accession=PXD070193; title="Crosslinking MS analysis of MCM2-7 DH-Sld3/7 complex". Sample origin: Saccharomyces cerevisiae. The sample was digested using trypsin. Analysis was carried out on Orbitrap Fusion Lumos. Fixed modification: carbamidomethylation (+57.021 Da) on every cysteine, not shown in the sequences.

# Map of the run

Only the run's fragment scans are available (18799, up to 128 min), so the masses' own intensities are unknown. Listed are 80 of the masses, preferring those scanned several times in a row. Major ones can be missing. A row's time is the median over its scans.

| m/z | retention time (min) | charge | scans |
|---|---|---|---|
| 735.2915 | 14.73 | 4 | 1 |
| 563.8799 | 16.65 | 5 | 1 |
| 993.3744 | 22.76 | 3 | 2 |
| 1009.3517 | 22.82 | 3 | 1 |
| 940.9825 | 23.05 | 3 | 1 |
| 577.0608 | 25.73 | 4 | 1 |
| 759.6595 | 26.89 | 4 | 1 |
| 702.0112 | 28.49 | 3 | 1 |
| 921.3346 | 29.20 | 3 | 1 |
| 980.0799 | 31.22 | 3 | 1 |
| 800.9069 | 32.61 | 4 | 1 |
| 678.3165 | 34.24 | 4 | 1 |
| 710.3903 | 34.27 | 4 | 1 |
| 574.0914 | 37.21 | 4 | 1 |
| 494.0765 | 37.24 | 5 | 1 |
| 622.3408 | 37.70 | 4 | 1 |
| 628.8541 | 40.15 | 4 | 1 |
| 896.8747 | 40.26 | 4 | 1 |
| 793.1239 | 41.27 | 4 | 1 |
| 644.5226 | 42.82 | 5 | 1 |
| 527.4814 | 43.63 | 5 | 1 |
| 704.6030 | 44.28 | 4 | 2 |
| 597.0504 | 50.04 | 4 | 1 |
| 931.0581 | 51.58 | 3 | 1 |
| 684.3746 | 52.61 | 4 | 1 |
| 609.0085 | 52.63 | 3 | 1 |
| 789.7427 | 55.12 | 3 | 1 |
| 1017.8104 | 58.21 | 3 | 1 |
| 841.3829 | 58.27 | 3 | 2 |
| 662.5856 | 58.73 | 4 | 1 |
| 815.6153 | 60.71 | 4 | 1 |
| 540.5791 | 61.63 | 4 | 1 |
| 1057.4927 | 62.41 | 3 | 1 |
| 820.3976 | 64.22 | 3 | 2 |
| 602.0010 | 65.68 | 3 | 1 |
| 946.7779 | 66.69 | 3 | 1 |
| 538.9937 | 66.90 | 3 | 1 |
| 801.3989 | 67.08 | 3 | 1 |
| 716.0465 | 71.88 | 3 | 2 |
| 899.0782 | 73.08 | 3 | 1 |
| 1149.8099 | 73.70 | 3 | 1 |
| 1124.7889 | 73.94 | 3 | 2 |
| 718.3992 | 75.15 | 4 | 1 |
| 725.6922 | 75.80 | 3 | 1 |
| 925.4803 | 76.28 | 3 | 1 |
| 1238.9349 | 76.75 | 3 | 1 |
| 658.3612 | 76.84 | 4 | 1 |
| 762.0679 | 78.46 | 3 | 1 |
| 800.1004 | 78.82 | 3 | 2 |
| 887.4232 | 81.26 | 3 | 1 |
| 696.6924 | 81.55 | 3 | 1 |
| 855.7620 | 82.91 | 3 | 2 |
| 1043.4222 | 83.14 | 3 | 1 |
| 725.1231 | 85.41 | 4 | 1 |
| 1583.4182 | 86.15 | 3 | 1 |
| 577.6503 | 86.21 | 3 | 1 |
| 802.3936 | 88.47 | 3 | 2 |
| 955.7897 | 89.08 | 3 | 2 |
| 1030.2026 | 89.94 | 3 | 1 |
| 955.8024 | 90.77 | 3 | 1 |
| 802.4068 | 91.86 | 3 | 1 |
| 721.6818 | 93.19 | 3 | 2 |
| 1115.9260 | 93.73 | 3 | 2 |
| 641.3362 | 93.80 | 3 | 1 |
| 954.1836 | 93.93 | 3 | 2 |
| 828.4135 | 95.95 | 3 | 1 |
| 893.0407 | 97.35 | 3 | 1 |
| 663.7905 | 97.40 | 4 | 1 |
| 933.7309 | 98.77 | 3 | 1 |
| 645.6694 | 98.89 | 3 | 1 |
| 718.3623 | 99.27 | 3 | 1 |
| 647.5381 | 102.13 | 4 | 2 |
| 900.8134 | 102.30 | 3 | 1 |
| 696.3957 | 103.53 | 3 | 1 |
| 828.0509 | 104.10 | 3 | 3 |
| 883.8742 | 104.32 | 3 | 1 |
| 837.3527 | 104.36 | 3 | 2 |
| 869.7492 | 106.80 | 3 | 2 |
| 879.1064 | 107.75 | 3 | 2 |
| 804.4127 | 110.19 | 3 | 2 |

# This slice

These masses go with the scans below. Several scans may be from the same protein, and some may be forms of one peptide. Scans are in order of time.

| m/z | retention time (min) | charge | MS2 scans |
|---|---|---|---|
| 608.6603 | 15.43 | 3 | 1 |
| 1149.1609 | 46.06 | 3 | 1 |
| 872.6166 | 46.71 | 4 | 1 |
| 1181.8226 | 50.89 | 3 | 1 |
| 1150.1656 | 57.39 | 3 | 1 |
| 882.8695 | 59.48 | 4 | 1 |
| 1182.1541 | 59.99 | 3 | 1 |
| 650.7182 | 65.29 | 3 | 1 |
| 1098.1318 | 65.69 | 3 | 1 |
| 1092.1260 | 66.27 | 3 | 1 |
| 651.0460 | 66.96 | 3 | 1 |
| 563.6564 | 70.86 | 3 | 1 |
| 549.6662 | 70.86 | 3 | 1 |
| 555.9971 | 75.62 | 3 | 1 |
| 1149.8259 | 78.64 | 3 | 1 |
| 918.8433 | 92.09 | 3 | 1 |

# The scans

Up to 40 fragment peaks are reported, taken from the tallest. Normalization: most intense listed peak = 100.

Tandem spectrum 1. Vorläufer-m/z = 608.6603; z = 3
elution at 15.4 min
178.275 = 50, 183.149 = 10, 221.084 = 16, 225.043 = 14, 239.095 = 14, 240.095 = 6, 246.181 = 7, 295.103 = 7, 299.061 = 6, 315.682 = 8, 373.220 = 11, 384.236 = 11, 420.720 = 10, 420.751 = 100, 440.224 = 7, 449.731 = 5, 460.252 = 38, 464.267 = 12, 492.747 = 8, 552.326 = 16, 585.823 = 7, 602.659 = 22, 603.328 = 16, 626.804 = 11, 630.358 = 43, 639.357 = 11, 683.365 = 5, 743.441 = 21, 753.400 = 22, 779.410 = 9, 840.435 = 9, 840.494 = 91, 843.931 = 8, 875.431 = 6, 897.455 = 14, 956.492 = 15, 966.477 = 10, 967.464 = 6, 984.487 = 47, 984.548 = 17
Assignments: 373.220 is y_3 +TPR; 460.252 is y_4 +S; 630.358 is y_5 +K[Acetyl]; 315.682 is y_5^2+; 743.441 is y_6 +I; 840.494 is y_7 +P; 420.751 is y_7^2+; 464.267 is y_8^2+ +S; 984.548 is y_9 +G; 384.236 is b_3 +VRQ; 552.326 is b_5 +PA; 639.357 is b_6 +S; 753.400 is b_7 +N; 840.435 is b_8 +S; 420.720 is b_8^2+; 897.455 is b_9 +G; 984.487 is b_10 +S; 492.747 is b_10^2+; 440.224 is b_9-18^2+; 966.477 is b_10-18; 967.464 is b_10-17; 956.492 is a_10; 602.659 is parent-18^3+
Rank 1: VRQPASNSGSPIK[Acetyl]STPR, probability 90%
Source protein: DNA replication licensing factor MCM3 (MCM3, P24279)

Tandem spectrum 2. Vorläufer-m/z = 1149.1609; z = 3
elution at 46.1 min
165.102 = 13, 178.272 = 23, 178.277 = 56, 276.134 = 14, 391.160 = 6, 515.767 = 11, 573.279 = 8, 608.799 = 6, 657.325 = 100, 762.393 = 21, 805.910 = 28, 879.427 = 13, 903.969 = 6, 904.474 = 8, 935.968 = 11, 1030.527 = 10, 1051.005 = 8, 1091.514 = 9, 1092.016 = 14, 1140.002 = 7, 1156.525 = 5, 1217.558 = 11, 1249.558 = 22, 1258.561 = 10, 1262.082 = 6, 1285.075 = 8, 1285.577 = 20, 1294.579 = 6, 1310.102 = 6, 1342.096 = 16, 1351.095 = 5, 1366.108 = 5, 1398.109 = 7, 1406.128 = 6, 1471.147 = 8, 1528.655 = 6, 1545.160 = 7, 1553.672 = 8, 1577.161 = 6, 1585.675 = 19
Assignments: none made
Rank 1: no reliable match

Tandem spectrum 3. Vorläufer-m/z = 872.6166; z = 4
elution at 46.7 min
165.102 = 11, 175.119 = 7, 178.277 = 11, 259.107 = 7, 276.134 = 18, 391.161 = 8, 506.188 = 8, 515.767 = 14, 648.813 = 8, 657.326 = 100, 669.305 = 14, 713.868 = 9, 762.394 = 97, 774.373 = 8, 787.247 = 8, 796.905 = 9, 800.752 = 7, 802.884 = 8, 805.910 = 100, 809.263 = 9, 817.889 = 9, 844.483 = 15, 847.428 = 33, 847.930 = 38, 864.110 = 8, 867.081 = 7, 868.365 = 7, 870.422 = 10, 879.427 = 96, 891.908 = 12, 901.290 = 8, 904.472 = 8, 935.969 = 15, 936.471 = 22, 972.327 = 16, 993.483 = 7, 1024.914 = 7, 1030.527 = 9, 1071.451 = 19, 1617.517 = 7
Assignments: 175.119 is y_1 +R; 1030.527 is y_8; 515.767 is y_8^2+; 657.326 is y_11^2+ +PAD; 713.868 is y_12^2+ +L; 762.394 is y_13^2+ +P; 805.910 is y_14^2+ +S; 879.427 is y_15^2+ +M[Oxidation]; 935.969 is y_16^2+ +I; 993.483 is y_17^2+ +D; 1071.451 is y_28^3+; 276.134 is b_2 +FQ; 391.161 is b_3 +D; 506.188 is b_4 +D; 787.247 is b_6 +E[Cation:Al]Q; 901.290 is b_7 +N; 972.327 is b_8 +A; 1617.517 is b_14; 648.813 is y_11-17^2+; 796.905 is y_14-18^2+; 847.428 is y_15-64^2+; 870.422 is y_15-18^2+; 259.107 is b_2-17; 868.365 is parent-17^4+; 847.930 is y_15-64^2+ iso1; 936.471 is y_16^2+ iso1
Rank 1: FQDDEQNAGEDDNDIM[Oxidation]SPLPADEEAELQRR, carrying an aluminium ion in place of three protons (+23.958 Da) at an undetermined site, probability 90%
Source protein: DNA replication licensing factor MCM3 (MCM3, P24279)

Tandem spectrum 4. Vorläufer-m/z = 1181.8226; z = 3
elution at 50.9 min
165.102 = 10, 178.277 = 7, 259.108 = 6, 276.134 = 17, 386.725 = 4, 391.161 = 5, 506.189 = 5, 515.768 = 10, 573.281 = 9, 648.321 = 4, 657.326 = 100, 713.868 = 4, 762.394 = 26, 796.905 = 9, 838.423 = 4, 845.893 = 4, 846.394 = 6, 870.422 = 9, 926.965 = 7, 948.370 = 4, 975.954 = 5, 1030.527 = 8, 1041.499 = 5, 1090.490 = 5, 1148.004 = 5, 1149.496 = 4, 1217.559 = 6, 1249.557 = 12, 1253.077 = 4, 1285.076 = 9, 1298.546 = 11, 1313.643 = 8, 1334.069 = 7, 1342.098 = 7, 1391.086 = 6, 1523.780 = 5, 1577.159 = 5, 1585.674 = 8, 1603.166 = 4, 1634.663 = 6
Against scan 3, this peptide measures about 56.01 Da heavier. Shared peaks include that scan's b_2, b_3, b_4, y_8, y_8^2+, y_11^2+, y_12^2+ and y_13^2+.
Assignments: 386.725 is y_6^2+; 1030.527 is y_8 +EE; 515.768 is y_8^2+; 573.281 is y_9^2+ +D; 1313.643 is y_11 +PA; 657.326 is y_11^2+; 713.868 is y_12^2+ +L; 1523.780 is y_13 +P; 762.394 is y_13^2+; 845.893 is y_14^2+ +S[Phospho]; 975.954 is y_16^2+ +IM[Oxidation]; 1090.490 is y_18^2+ +ND; 1148.004 is y_19^2+ +D; 1298.546 is y_22^2+ +GED; 1334.069 is y_23^2+ +A; 1391.086 is y_24^2+ +N; 1577.159 is y_27^2+ +DEQ; 1634.663 is y_28^2+ +D; 276.134 is b_2 +FQ; 391.161 is b_3 +D; 506.189 is b_4 +D; 948.370 is b_8; 648.321 is y_11-18^2+; 796.905 is y_14-98^2+; 870.422 is y_15-98^2+; 926.965 is y_16-98^2+; 1041.499 is y_18-98^2+; 1249.557 is y_22-98^2+; 1285.076 is y_23-98^2+; 1342.098 is y_24-98^2+; 1585.674 is y_28-98^2+; 259.108 is b_2-17; 846.394 is y_14^2+ iso1
Rank 1: FQDDEQNAGEDDNDIM[Oxidation]S[Phospho]PLPADEEAELQRR, probability 99%
Source protein: DNA replication licensing factor MCM3 (MCM3, P24279)

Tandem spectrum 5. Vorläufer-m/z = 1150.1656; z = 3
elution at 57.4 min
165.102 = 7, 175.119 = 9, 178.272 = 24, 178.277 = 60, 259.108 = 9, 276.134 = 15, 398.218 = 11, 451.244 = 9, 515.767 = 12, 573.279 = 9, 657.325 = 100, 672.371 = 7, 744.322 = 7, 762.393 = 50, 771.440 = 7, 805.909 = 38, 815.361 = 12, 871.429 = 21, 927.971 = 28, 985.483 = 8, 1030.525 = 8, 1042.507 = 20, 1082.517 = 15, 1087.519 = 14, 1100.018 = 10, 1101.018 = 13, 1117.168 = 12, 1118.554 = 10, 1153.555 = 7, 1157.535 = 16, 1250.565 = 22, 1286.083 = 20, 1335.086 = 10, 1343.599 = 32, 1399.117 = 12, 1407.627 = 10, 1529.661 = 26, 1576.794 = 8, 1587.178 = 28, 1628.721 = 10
Relative to scan 3, this peptide measures about 38.96 Da lighter. Shared peaks include that scan's b_2, y_1, y_8, y_8^2+, y_11^2+, y_13^2+ and y_14^2+.
Assignments: 175.119 is y_1 +R; 451.244 is y_7^2+; 1030.525 is y_8 +E; 515.767 is y_8^2+; 573.279 is y_9^2+ +D; 657.325 is y_11^2+ +PA; 762.393 is y_13^2+ +PL; 805.909 is y_14^2+ +S; 871.429 is y_15^2+ +M; 927.971 is y_16^2+ +I; 985.483 is y_17^2+ +D; 1042.507 is y_18^2+ +N; 1100.018 is y_19^2+ +D; 1157.535 is y_20^2+ +D; 1250.565 is y_22^2+ +GE; 1286.083 is y_23^2+ +A; 1343.599 is y_24^2+ +N[Deamidated]; 1407.627 is y_25^2+ +Q; 1529.661 is y_27^2+ +DE; 1587.178 is y_28^2+ +D; 276.134 is b_2 +FQ; 1335.086 is y_24-17^2+; 1399.117 is y_25-17^2+; 259.108 is b_2-17
Rank 1: FQDDEQN[Deamidated]AGEDDNDIMSPLPADEEAELQRR, probability 95%
Source protein: DNA replication licensing factor MCM3 (MCM3, P24279)

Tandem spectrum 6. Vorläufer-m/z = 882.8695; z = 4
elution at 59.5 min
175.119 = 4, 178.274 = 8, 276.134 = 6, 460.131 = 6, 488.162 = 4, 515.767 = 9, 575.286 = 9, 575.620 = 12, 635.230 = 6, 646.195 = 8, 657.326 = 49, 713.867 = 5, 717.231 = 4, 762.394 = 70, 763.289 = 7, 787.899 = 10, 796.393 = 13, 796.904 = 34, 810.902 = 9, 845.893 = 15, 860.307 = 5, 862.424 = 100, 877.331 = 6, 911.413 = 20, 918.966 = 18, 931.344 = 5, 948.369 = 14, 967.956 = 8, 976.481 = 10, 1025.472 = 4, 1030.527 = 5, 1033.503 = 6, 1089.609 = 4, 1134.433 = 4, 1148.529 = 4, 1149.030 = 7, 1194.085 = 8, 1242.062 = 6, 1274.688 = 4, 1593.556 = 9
Assignments: 175.119 is y_1 +R; 1030.527 is y_8; 515.767 is y_8^2+; 657.326 is y_11^2+ +PAD; 713.867 is y_12^2+ +L; 762.394 is y_13^2+ +P; 845.893 is y_14^2+ +S[Phospho]; 911.413 is y_15^2+ +M; 967.956 is y_16^2+ +I; 1025.472 is y_17^2+ +D; 276.134 is b_2 +FQ; 635.230 is b_5 +DDE; 763.289 is b_6 +Q; 877.331 is b_7 +N; 948.369 is b_8 +A; 1134.433 is b_10 +GE; 1593.556 is b_14; 796.904 is y_14-98^2+; 862.424 is y_15-98^2+; 918.966 is y_16-98^2+; 976.481 is y_17-98^2+; 1033.503 is y_18-98^2+; 1148.529 is y_20-98^2+; 860.307 is b_7-17; 931.344 is b_8-17; 460.131 is int. DDND; 488.162 is int. QDDE; 1149.030 is y_20-98^2+ iso1
Rank 1: FQDDEQNAGEDDNDIMS[Phospho]PLPADEEAELQRR via the M+1 peak, probability 99%
Source protein: DNA replication licensing factor MCM3 (MCM3, P24279)

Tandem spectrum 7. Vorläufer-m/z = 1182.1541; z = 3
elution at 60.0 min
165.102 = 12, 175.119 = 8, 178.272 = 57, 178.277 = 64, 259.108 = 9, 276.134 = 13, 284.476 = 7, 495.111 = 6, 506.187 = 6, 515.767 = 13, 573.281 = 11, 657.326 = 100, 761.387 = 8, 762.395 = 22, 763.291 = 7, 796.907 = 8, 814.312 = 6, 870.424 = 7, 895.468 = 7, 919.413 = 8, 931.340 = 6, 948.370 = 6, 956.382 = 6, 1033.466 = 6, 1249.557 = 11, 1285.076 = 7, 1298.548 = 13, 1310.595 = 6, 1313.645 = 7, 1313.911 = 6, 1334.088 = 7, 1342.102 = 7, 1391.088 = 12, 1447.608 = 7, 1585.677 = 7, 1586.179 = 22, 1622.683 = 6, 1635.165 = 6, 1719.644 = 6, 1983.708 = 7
Assignments: 175.119 is y_1 +R; 515.767 is y_8^2+; 573.281 is y_9^2+ +D; 1313.645 is y_11 +PA; 657.326 is y_11^2+; 762.395 is y_13^2+ +PL; 919.413 is y_15^2+ +M[Oxidation]S[Phospho]; 1033.466 is y_17^2+ +DI; 1298.548 is y_22^2+; 1391.088 is y_24^2+ +NA; 276.134 is b_2 +FQ; 506.187 is b_4 +DD; 763.291 is b_6 +EQ; 948.370 is b_8 +NA; 796.907 is y_14-98^2+; 870.424 is y_15-98^2+; 1249.557 is y_22-98^2+; 1285.076 is y_23-98^2+; 1342.102 is y_24-98^2+; 1585.677 is y_28-98^2+; 259.108 is b_2-17; 931.340 is b_8-17; 1586.179 is y_28-98^2+ iso1
Rank 1: FQDDEQNAGEDDNDIM[Oxidation]S[Phospho]PLPADEEAELQRR via the M+1 peak, probability 90%
Source protein: DNA replication licensing factor MCM3 (MCM3, P24279)

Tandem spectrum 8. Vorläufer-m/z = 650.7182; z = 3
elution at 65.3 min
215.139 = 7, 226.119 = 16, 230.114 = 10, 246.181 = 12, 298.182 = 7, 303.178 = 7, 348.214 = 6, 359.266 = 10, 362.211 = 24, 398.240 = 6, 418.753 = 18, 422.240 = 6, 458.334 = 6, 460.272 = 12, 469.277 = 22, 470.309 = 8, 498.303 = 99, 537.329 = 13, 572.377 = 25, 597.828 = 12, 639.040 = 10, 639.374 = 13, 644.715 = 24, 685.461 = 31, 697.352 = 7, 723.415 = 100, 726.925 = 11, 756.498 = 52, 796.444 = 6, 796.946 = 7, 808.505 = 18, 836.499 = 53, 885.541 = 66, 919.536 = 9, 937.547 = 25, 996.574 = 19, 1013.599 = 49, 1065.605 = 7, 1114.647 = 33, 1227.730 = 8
Assignments: 246.181 is y_2 +VK; 359.266 is y_3 +I; 458.334 is y_4 +V; 572.377 is y_5 +N; 685.461 is y_6 +I; 756.498 is y_7 +A; 885.541 is y_8 +E; 1013.599 is y_9 +Q; 1114.647 is y_10 +T; 1227.730 is y_11 +L; 726.925 is y_13^2+ +PQ; 498.303 is b_4; 298.182 is b_5^2+ +P; 723.415 is b_6 +Q; 362.211 is b_6^2+; 836.499 is b_7 +L; 418.753 is b_7^2+; 937.547 is b_8 +T; 469.277 is b_8^2+; 1065.605 is b_9 +Q; 597.828 is b_10^2+ +E; 796.444 is b_14^2+; 996.574 is y_9-17; 919.536 is b_8-18; 460.272 is b_8-18^2+; 470.309 is a_4; 808.505 is a_7; 644.715 is parent-18^3+; 215.139 is int. LT; 226.119 is int. PQ; 230.114 is int. TQ; 398.240 is int. AINV; 697.352 is int. PQLTQE; 796.946 is b_14^2+ iso1
Rank 1: ERVIPQLTQEAINVIVK, probability 99%
Source protein: DNA replication licensing factor MCM3 (MCM3, P24279)

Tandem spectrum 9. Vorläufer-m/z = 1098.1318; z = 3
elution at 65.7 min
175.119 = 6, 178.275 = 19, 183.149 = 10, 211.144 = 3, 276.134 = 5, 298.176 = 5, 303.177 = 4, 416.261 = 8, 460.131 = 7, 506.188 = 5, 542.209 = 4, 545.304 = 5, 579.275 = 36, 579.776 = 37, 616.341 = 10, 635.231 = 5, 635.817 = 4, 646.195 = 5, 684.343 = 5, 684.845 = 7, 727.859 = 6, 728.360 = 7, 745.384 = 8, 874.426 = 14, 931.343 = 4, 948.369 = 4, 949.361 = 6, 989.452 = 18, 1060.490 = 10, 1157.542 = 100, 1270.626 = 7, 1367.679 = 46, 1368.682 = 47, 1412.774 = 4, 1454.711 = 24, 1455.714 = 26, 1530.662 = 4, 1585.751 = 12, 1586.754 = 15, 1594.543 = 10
Assignments: 175.119 is y_1 +R; 303.177 is y_2 +Q; 416.261 is y_3 +L; 545.304 is y_4 +E; 616.341 is y_5 +A; 745.384 is y_6 +E; 874.426 is y_7 +E; 989.452 is y_8 +D; 1060.490 is y_9 +A; 1157.542 is y_10 +P; 579.275 is y_10^2+; 1270.626 is y_11 +L; 635.817 is y_11^2+; 1367.679 is y_12 +P; 684.343 is y_12^2+; 1454.711 is y_13 +S; 727.859 is y_13^2+; 1585.751 is y_14 +M; 276.134 is b_2 +FQ; 506.188 is b_4 +DD; 635.231 is b_5 +E; 948.369 is b_8 +QNA; 1594.543 is b_14; 728.360 is y_6-17; 931.343 is b_8-17; 183.149 is int. PL-28; 211.144 is int. PL; 298.176 is int. SPL; 542.209 is int. PADEE; 579.776 is y_10^2+ iso1; 684.845 is y_12^2+ iso1; 1368.682 is y_12 iso1; 1455.714 is y_13 iso1; 1586.754 is y_14 iso1
Rank 1: FQDDEQNAGEDDN[Deamidated]DIMSPLPADEEAELQR, probability 50% or FQDDEQNAGEDDNDIMSPLPADEEAELQR via the M+1 peak, probability 20% or FQDDEQN[Deamidated]AGEDDNDIMSPLPADEEAELQR, probability 15% or FQDDEQ[Deamidated]NAGEDDNDIMSPLPADEEAELQR, probability 10%
Source protein: DNA replication licensing factor MCM3 (MCM3, P24279)

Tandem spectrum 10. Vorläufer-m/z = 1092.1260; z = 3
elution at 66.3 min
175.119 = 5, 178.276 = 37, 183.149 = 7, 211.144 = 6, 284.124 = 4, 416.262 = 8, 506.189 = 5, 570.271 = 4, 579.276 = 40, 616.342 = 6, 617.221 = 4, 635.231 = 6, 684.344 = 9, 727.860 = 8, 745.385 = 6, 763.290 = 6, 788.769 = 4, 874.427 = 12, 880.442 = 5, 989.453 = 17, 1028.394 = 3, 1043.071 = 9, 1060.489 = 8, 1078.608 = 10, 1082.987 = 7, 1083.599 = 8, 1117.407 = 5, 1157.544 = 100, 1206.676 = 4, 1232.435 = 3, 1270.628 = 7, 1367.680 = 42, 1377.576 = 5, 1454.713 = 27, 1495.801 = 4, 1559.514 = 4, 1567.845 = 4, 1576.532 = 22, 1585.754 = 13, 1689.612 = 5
Assignments: 175.119 is y_1 +R; 416.262 is y_3 +LQ; 616.342 is y_5 +AE; 745.385 is y_6 +E; 874.427 is y_7 +E; 989.453 is y_8 +D; 1060.489 is y_9 +A; 1157.544 is y_10 +P; 579.276 is y_10^2+; 1270.628 is y_11 +L; 1367.680 is y_12 +P; 684.344 is y_12^2+; 1454.713 is y_13 +S; 727.860 is y_13^2+; 1585.754 is y_14 +M; 506.189 is b_4; 635.231 is b_5 +E; 763.290 is b_6 +Q; 1117.407 is b_10; 1232.435 is b_11 +D; 1576.532 is b_14 +DND; 1689.612 is b_15 +I; 570.271 is y_10-18^2+; 617.221 is b_5-18; 1559.514 is b_14-17; 183.149 is int. PL-28; 211.144 is int. PL; 284.124 is int. PAD
Rank 1: FQDDEQN[Ammonia-loss]AGEDDNDIMSPLPADEEAELQR, probability 65%
Source protein: DNA replication licensing factor MCM3 (MCM3, P24279), if the peptide is right

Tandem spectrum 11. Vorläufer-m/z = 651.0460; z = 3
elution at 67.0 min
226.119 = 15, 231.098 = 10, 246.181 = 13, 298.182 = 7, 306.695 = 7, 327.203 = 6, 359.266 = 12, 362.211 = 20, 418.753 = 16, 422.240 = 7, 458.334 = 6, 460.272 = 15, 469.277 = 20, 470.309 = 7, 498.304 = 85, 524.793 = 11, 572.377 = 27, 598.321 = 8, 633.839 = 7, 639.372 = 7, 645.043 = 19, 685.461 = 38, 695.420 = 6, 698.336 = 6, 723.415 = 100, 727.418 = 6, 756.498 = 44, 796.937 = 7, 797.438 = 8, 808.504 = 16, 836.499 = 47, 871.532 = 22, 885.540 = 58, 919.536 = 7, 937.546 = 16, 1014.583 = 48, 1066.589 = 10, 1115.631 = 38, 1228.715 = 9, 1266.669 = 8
Compared with scan 8, this peptide measures about 0.98 Da heavier. Recurring here: scan 8's b_8^2+, y_2, y_3, y_4, y_5, y_6, y_7 and y_8. Moved by the same mass, divided by the ion's charge: that scan's b_9 to 1066.589, b_10^2+ to 598.321, b_14^2+ to 796.937, y_9 to 1014.583, y_10 to 1115.631.
Assignments: 246.181 is y_2 +VK; 359.266 is y_3 +I; 458.334 is y_4 +V; 572.377 is y_5 +N; 685.461 is y_6 +I; 756.498 is y_7 +A; 885.540 is y_8 +E; 1014.583 is y_9 +Q[Deamidated]; 1115.631 is y_10 +T; 1228.715 is y_11 +L; 727.418 is y_13^2+ +PQ; 498.304 is b_4; 298.182 is b_5^2+ +P; 723.415 is b_6 +Q; 362.211 is b_6^2+; 836.499 is b_7 +L; 418.753 is b_7^2+; 937.546 is b_8 +T; 469.277 is b_8^2+; 1066.589 is b_9 +Q[Deamidated]; 598.321 is b_10^2+ +E; 1266.669 is b_11 +A; 633.839 is b_11^2+; 796.937 is b_14^2+ +INV; 919.536 is b_8-18; 460.272 is b_8-18^2+; 524.793 is b_9-18^2+; 470.309 is a_4; 695.420 is a_6; 808.504 is a_7; 645.043 is parent-18^3+; 226.119 is int. PQ; 231.098 is int. TQ[Deamidated]; 327.203 is int. INV; 698.336 is int. PQLTQ[Deamidated]E; 797.438 is b_14^2+ iso1
Rank 1: ERVIPQLTQ[Deamidated]EAINVIVK, probability 99%
Source protein: DNA replication licensing factor MCM3 (MCM3, P24279)

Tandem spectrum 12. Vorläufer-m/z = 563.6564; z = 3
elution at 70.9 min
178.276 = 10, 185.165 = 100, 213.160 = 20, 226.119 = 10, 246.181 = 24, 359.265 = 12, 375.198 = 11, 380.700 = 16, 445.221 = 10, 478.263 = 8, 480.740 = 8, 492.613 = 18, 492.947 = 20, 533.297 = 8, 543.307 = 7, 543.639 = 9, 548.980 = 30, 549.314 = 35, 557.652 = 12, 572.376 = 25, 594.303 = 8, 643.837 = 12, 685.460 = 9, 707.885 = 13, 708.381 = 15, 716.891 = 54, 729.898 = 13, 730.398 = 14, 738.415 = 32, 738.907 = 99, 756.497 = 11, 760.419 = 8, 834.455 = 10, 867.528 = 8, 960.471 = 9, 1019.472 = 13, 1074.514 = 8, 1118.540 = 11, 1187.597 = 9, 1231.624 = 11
Compared with scan 8, this peptide measures about 261.19 Da lighter. Recurring here: that scan's y_2, y_3, y_5, y_6 and y_7.
Assignments: 246.181 is y_2 +VK; 359.265 is y_3 +I; 572.376 is y_5 +NV; 685.460 is y_6 +I; 756.497 is y_7 +A; 738.907 is y_13^2+; 213.160 is b_2 +VI; 1231.624 is b_11; 729.898 is y_13-18^2+; 185.165 is a_2; 557.652 is parent-18^3+; 226.119 is int. PQ; 730.398 is y_13-18^2+ iso1
Rank 1: VIPQLTQEAINVIVK with an aluminium ion in place of three protons (+23.958 Da); the site is not settled, probability 90%
Source protein: DNA replication licensing factor MCM3 (MCM3, P24279)

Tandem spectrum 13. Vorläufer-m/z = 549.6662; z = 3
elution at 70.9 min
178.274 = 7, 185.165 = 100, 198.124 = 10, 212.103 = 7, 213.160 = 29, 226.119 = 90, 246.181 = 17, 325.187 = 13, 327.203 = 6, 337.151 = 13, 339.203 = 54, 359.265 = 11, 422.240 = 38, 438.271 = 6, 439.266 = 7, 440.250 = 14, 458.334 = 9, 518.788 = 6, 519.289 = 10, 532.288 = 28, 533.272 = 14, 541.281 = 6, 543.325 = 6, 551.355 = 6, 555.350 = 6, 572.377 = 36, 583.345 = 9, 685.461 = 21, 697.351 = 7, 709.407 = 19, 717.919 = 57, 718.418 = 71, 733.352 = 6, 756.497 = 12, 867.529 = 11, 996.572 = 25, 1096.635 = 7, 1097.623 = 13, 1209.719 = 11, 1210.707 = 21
Compared with scan 12, the neutral mass is about 41.97 Da lighter. The peaks in common include that scan's b_2, y_2, y_3, y_5, y_6 and y_7. Moved by the same mass, divided by the ion's charge: that scan's y_13^2+ to 717.919.
Assignments: 246.181 is y_2 +VK; 359.265 is y_3 +I; 458.334 is y_4 +V; 572.377 is y_5 +N; 685.461 is y_6 +I; 756.497 is y_7 +A; 1096.635 is y_10 +T[Dehydrated]QE; 1209.719 is y_11 +L; 717.919 is y_13^2+ +PQ; 213.160 is b_2 +VI; 438.271 is b_4 +PQ; 551.355 is b_5 +L; 555.350 is y_5-17; 867.529 is y_8-18; 996.572 is y_9-17; 709.407 is y_13-17^2+; 185.165 is a_2; 198.124 is int. PQ-28; 212.103 is int. T[Dehydrated]Q; 226.119 is int. PQ; 325.187 is int. QLT[Dehydrated]; 327.203 is int. INV; 339.203 is int. IPQ; 422.240 is int. PQLT[Dehydrated]; 718.418 is y_13^2+ iso1
Rank 1: VIPQLT[Dehydrated]QEAINVIVK, probability 85%
Source protein: DNA replication licensing factor MCM3 (MCM3, P24279)

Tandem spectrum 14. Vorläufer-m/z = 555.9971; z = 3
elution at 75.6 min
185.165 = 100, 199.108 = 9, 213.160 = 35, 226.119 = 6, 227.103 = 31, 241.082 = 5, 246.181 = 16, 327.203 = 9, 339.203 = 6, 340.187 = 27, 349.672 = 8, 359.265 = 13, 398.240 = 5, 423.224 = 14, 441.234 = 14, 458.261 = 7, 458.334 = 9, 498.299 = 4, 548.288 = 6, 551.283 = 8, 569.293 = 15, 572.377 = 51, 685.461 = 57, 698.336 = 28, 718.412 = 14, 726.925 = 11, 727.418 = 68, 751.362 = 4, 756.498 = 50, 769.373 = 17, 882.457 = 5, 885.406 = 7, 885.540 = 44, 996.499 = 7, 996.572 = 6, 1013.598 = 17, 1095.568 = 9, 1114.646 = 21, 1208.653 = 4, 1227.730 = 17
Relative to scan 11, the neutral mass is about 285.15 Da lighter. Recurring here: that scan's y_2, y_3, y_4, y_5, y_6, y_7, y_8 and y_13^2+. Moved by the same mass: scan 11's b_4 to 213.160 (b_2 here).
Assignments: 246.181 is y_2 +VK; 359.265 is y_3 +I; 458.334 is y_4 +V; 572.377 is y_5 +N; 685.461 is y_6 +I; 756.498 is y_7 +A; 885.540 is y_8 +E; 1013.598 is y_9 +Q; 1114.646 is y_10 +T; 1227.730 is y_11 +L; 727.418 is y_13^2+ +PQ[Deamidated]; 213.160 is b_2 +VI; 1208.653 is b_11; 996.572 is y_9-17; 498.299 is y_9-18^2+; 718.412 is y_13-18^2+; 185.165 is a_2; 199.108 is int. PQ[Deamidated]-28; 227.103 is int. PQ[Deamidated]; 327.203 is int. INV; 340.187 is int. IPQ[Deamidated]; 398.240 is int. AINV; 441.234 is int. PQ[Deamidated]LT; 569.293 is int. PQ[Deamidated]LTQ; 698.336 is int. PQ[Deamidated]LTQE
Rank 1: VIPQ[Deamidated]LTQEAINVIVK, probability 95%
Source protein: DNA replication licensing factor MCM3 (MCM3, P24279)

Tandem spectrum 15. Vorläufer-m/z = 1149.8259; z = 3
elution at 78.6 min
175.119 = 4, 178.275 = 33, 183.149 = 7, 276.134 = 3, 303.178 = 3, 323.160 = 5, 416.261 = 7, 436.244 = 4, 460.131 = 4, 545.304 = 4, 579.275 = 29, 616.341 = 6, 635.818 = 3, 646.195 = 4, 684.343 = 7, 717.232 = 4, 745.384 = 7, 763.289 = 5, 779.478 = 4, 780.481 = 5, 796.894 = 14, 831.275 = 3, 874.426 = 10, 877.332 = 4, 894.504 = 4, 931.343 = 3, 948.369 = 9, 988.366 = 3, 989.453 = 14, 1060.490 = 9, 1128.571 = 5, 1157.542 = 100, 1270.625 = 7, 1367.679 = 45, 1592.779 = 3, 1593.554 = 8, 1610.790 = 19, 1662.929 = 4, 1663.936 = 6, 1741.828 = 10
Assignments: 175.119 is y_1 +R; 303.178 is y_2 +Q; 416.261 is y_3 +L; 545.304 is y_4 +E; 616.341 is y_5 +A; 745.384 is y_6 +E; 874.426 is y_7 +E; 989.453 is y_8 +D; 1060.490 is y_9 +A; 1157.542 is y_10 +P; 579.275 is y_10^2+; 1270.625 is y_11 +L; 635.818 is y_11^2+; 1367.679 is y_12 +P; 684.343 is y_12^2+; 276.134 is int. FQ; 460.131 is int. DDND
Rank 1: RFQDDEQNAGEDDNDIMSPLPADEEAELQR, probability 90%
Source protein: DNA replication licensing factor MCM3 (MCM3, P24279)

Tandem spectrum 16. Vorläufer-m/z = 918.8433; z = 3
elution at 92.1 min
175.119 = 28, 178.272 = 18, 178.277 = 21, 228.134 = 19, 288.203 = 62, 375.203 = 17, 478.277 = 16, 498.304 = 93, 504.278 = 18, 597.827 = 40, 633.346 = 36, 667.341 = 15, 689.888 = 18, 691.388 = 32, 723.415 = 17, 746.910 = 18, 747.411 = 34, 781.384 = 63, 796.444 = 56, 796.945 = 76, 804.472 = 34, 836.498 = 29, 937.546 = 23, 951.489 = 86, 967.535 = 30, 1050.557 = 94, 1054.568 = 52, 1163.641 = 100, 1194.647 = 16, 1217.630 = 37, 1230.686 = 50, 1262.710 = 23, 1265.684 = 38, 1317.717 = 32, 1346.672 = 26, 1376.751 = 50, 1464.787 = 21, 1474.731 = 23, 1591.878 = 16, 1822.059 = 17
Against scan 8, the neutral mass is about 804.38 Da heavier. Shared peaks include scan 8's b_4, b_6, b_7, b_8, b_10^2+ and b_14^2+. Moved by the same mass: that scan's y_2 to 1050.557 (y_8 here), y_3 to 1163.641 (y_9 here), y_4 to 1262.710 (y_10 here), y_5 to 1376.751 (y_11 here).
Assignments: 175.119 is y_1 +R; 288.203 is y_2 +L; 504.278 is y_4 +TD; 667.341 is y_5 +Y; 781.384 is y_6 +N; 951.489 is y_7 +K[Acetyl]; 1050.557 is y_8 +V; 1163.641 is y_9 +I; 1262.710 is y_10 +V; 1376.751 is y_11 +N; 498.304 is b_4; 723.415 is b_6 +PQ; 836.498 is b_7 +L; 937.546 is b_8 +T; 1194.647 is b_10 +QE; 597.827 is b_10^2+; 1265.684 is b_11 +A; 633.346 is b_11^2+; 689.888 is b_12^2+ +I; 746.910 is b_13^2+ +N; 1591.878 is b_14 +V; 796.444 is b_14^2+; 228.134 is int. IN; 796.945 is b_14^2+ iso1
Rank 1: ERVIPQLTQEAINVIVK[Acetyl]NYTDLR, probability 90%
Source protein: DNA replication licensing factor MCM3 (MCM3, P24279)

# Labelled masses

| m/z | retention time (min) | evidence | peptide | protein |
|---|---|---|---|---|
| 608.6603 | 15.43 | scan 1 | VRQPASNSGSPIK[Acetyl]STPR | MCM3 |
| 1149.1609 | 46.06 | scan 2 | unknown | - |
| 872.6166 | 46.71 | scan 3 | FQDDEQNAGEDDNDIM[Oxidation]SPLPADEEAELQRR, carrying an aluminium ion in place of three protons (+23.958 Da) at an undetermined site | MCM3 |
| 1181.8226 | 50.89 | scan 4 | FQDDEQNAGEDDNDIM[Oxidation]S[Phospho]PLPADEEAELQRR | MCM3 |
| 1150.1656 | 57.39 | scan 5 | FQDDEQN[Deamidated]AGEDDNDIMSPLPADEEAELQRR | MCM3 |
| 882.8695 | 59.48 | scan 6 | FQDDEQNAGEDDNDIMS[Phospho]PLPADEEAELQRR via the M+1 peak | MCM3 |
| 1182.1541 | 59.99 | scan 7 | FQDDEQNAGEDDNDIM[Oxidation]S[Phospho]PLPADEEAELQRR via the M+1 peak | MCM3 |
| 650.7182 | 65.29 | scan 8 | ERVIPQLTQEAINVIVK | MCM3 |
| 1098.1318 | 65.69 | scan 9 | FQDDEQNAGEDDN[Deamidated]DIMSPLPADEEAELQR (modification uncertain) | MCM3 |
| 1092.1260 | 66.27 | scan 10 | FQDDEQN[Ammonia-loss]AGEDDNDIMSPLPADEEAELQR (uncertain) | MCM3, if the peptide is right |
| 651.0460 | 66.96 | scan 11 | ERVIPQLTQ[Deamidated]EAINVIVK | MCM3 |
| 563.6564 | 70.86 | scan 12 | VIPQLTQEAINVIVK and an aluminium ion in place of three protons (+23.958 Da), position not fixed by the fragments | MCM3 |
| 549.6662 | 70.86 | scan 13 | VIPQLT[Dehydrated]QEAINVIVK | MCM3 |
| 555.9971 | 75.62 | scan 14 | VIPQ[Deamidated]LTQEAINVIVK | MCM3 |
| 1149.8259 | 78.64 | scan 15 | RFQDDEQNAGEDDNDIMSPLPADEEAELQR | MCM3 |
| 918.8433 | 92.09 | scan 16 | ERVIPQLTQEAINVIVK[Acetyl]NYTDLR | MCM3 |

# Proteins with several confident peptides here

- Scans 1, 3, 4, 5, 6, 7, 8, 9, 11, 12, 13, 14, 15 and 16: 7 peptides of DNA replication licensing factor MCM3 (MCM3, P24279). These scans cover residues 665-687, 772-788 and 807-837 of its 971 residues. Scan 10 may belong here too.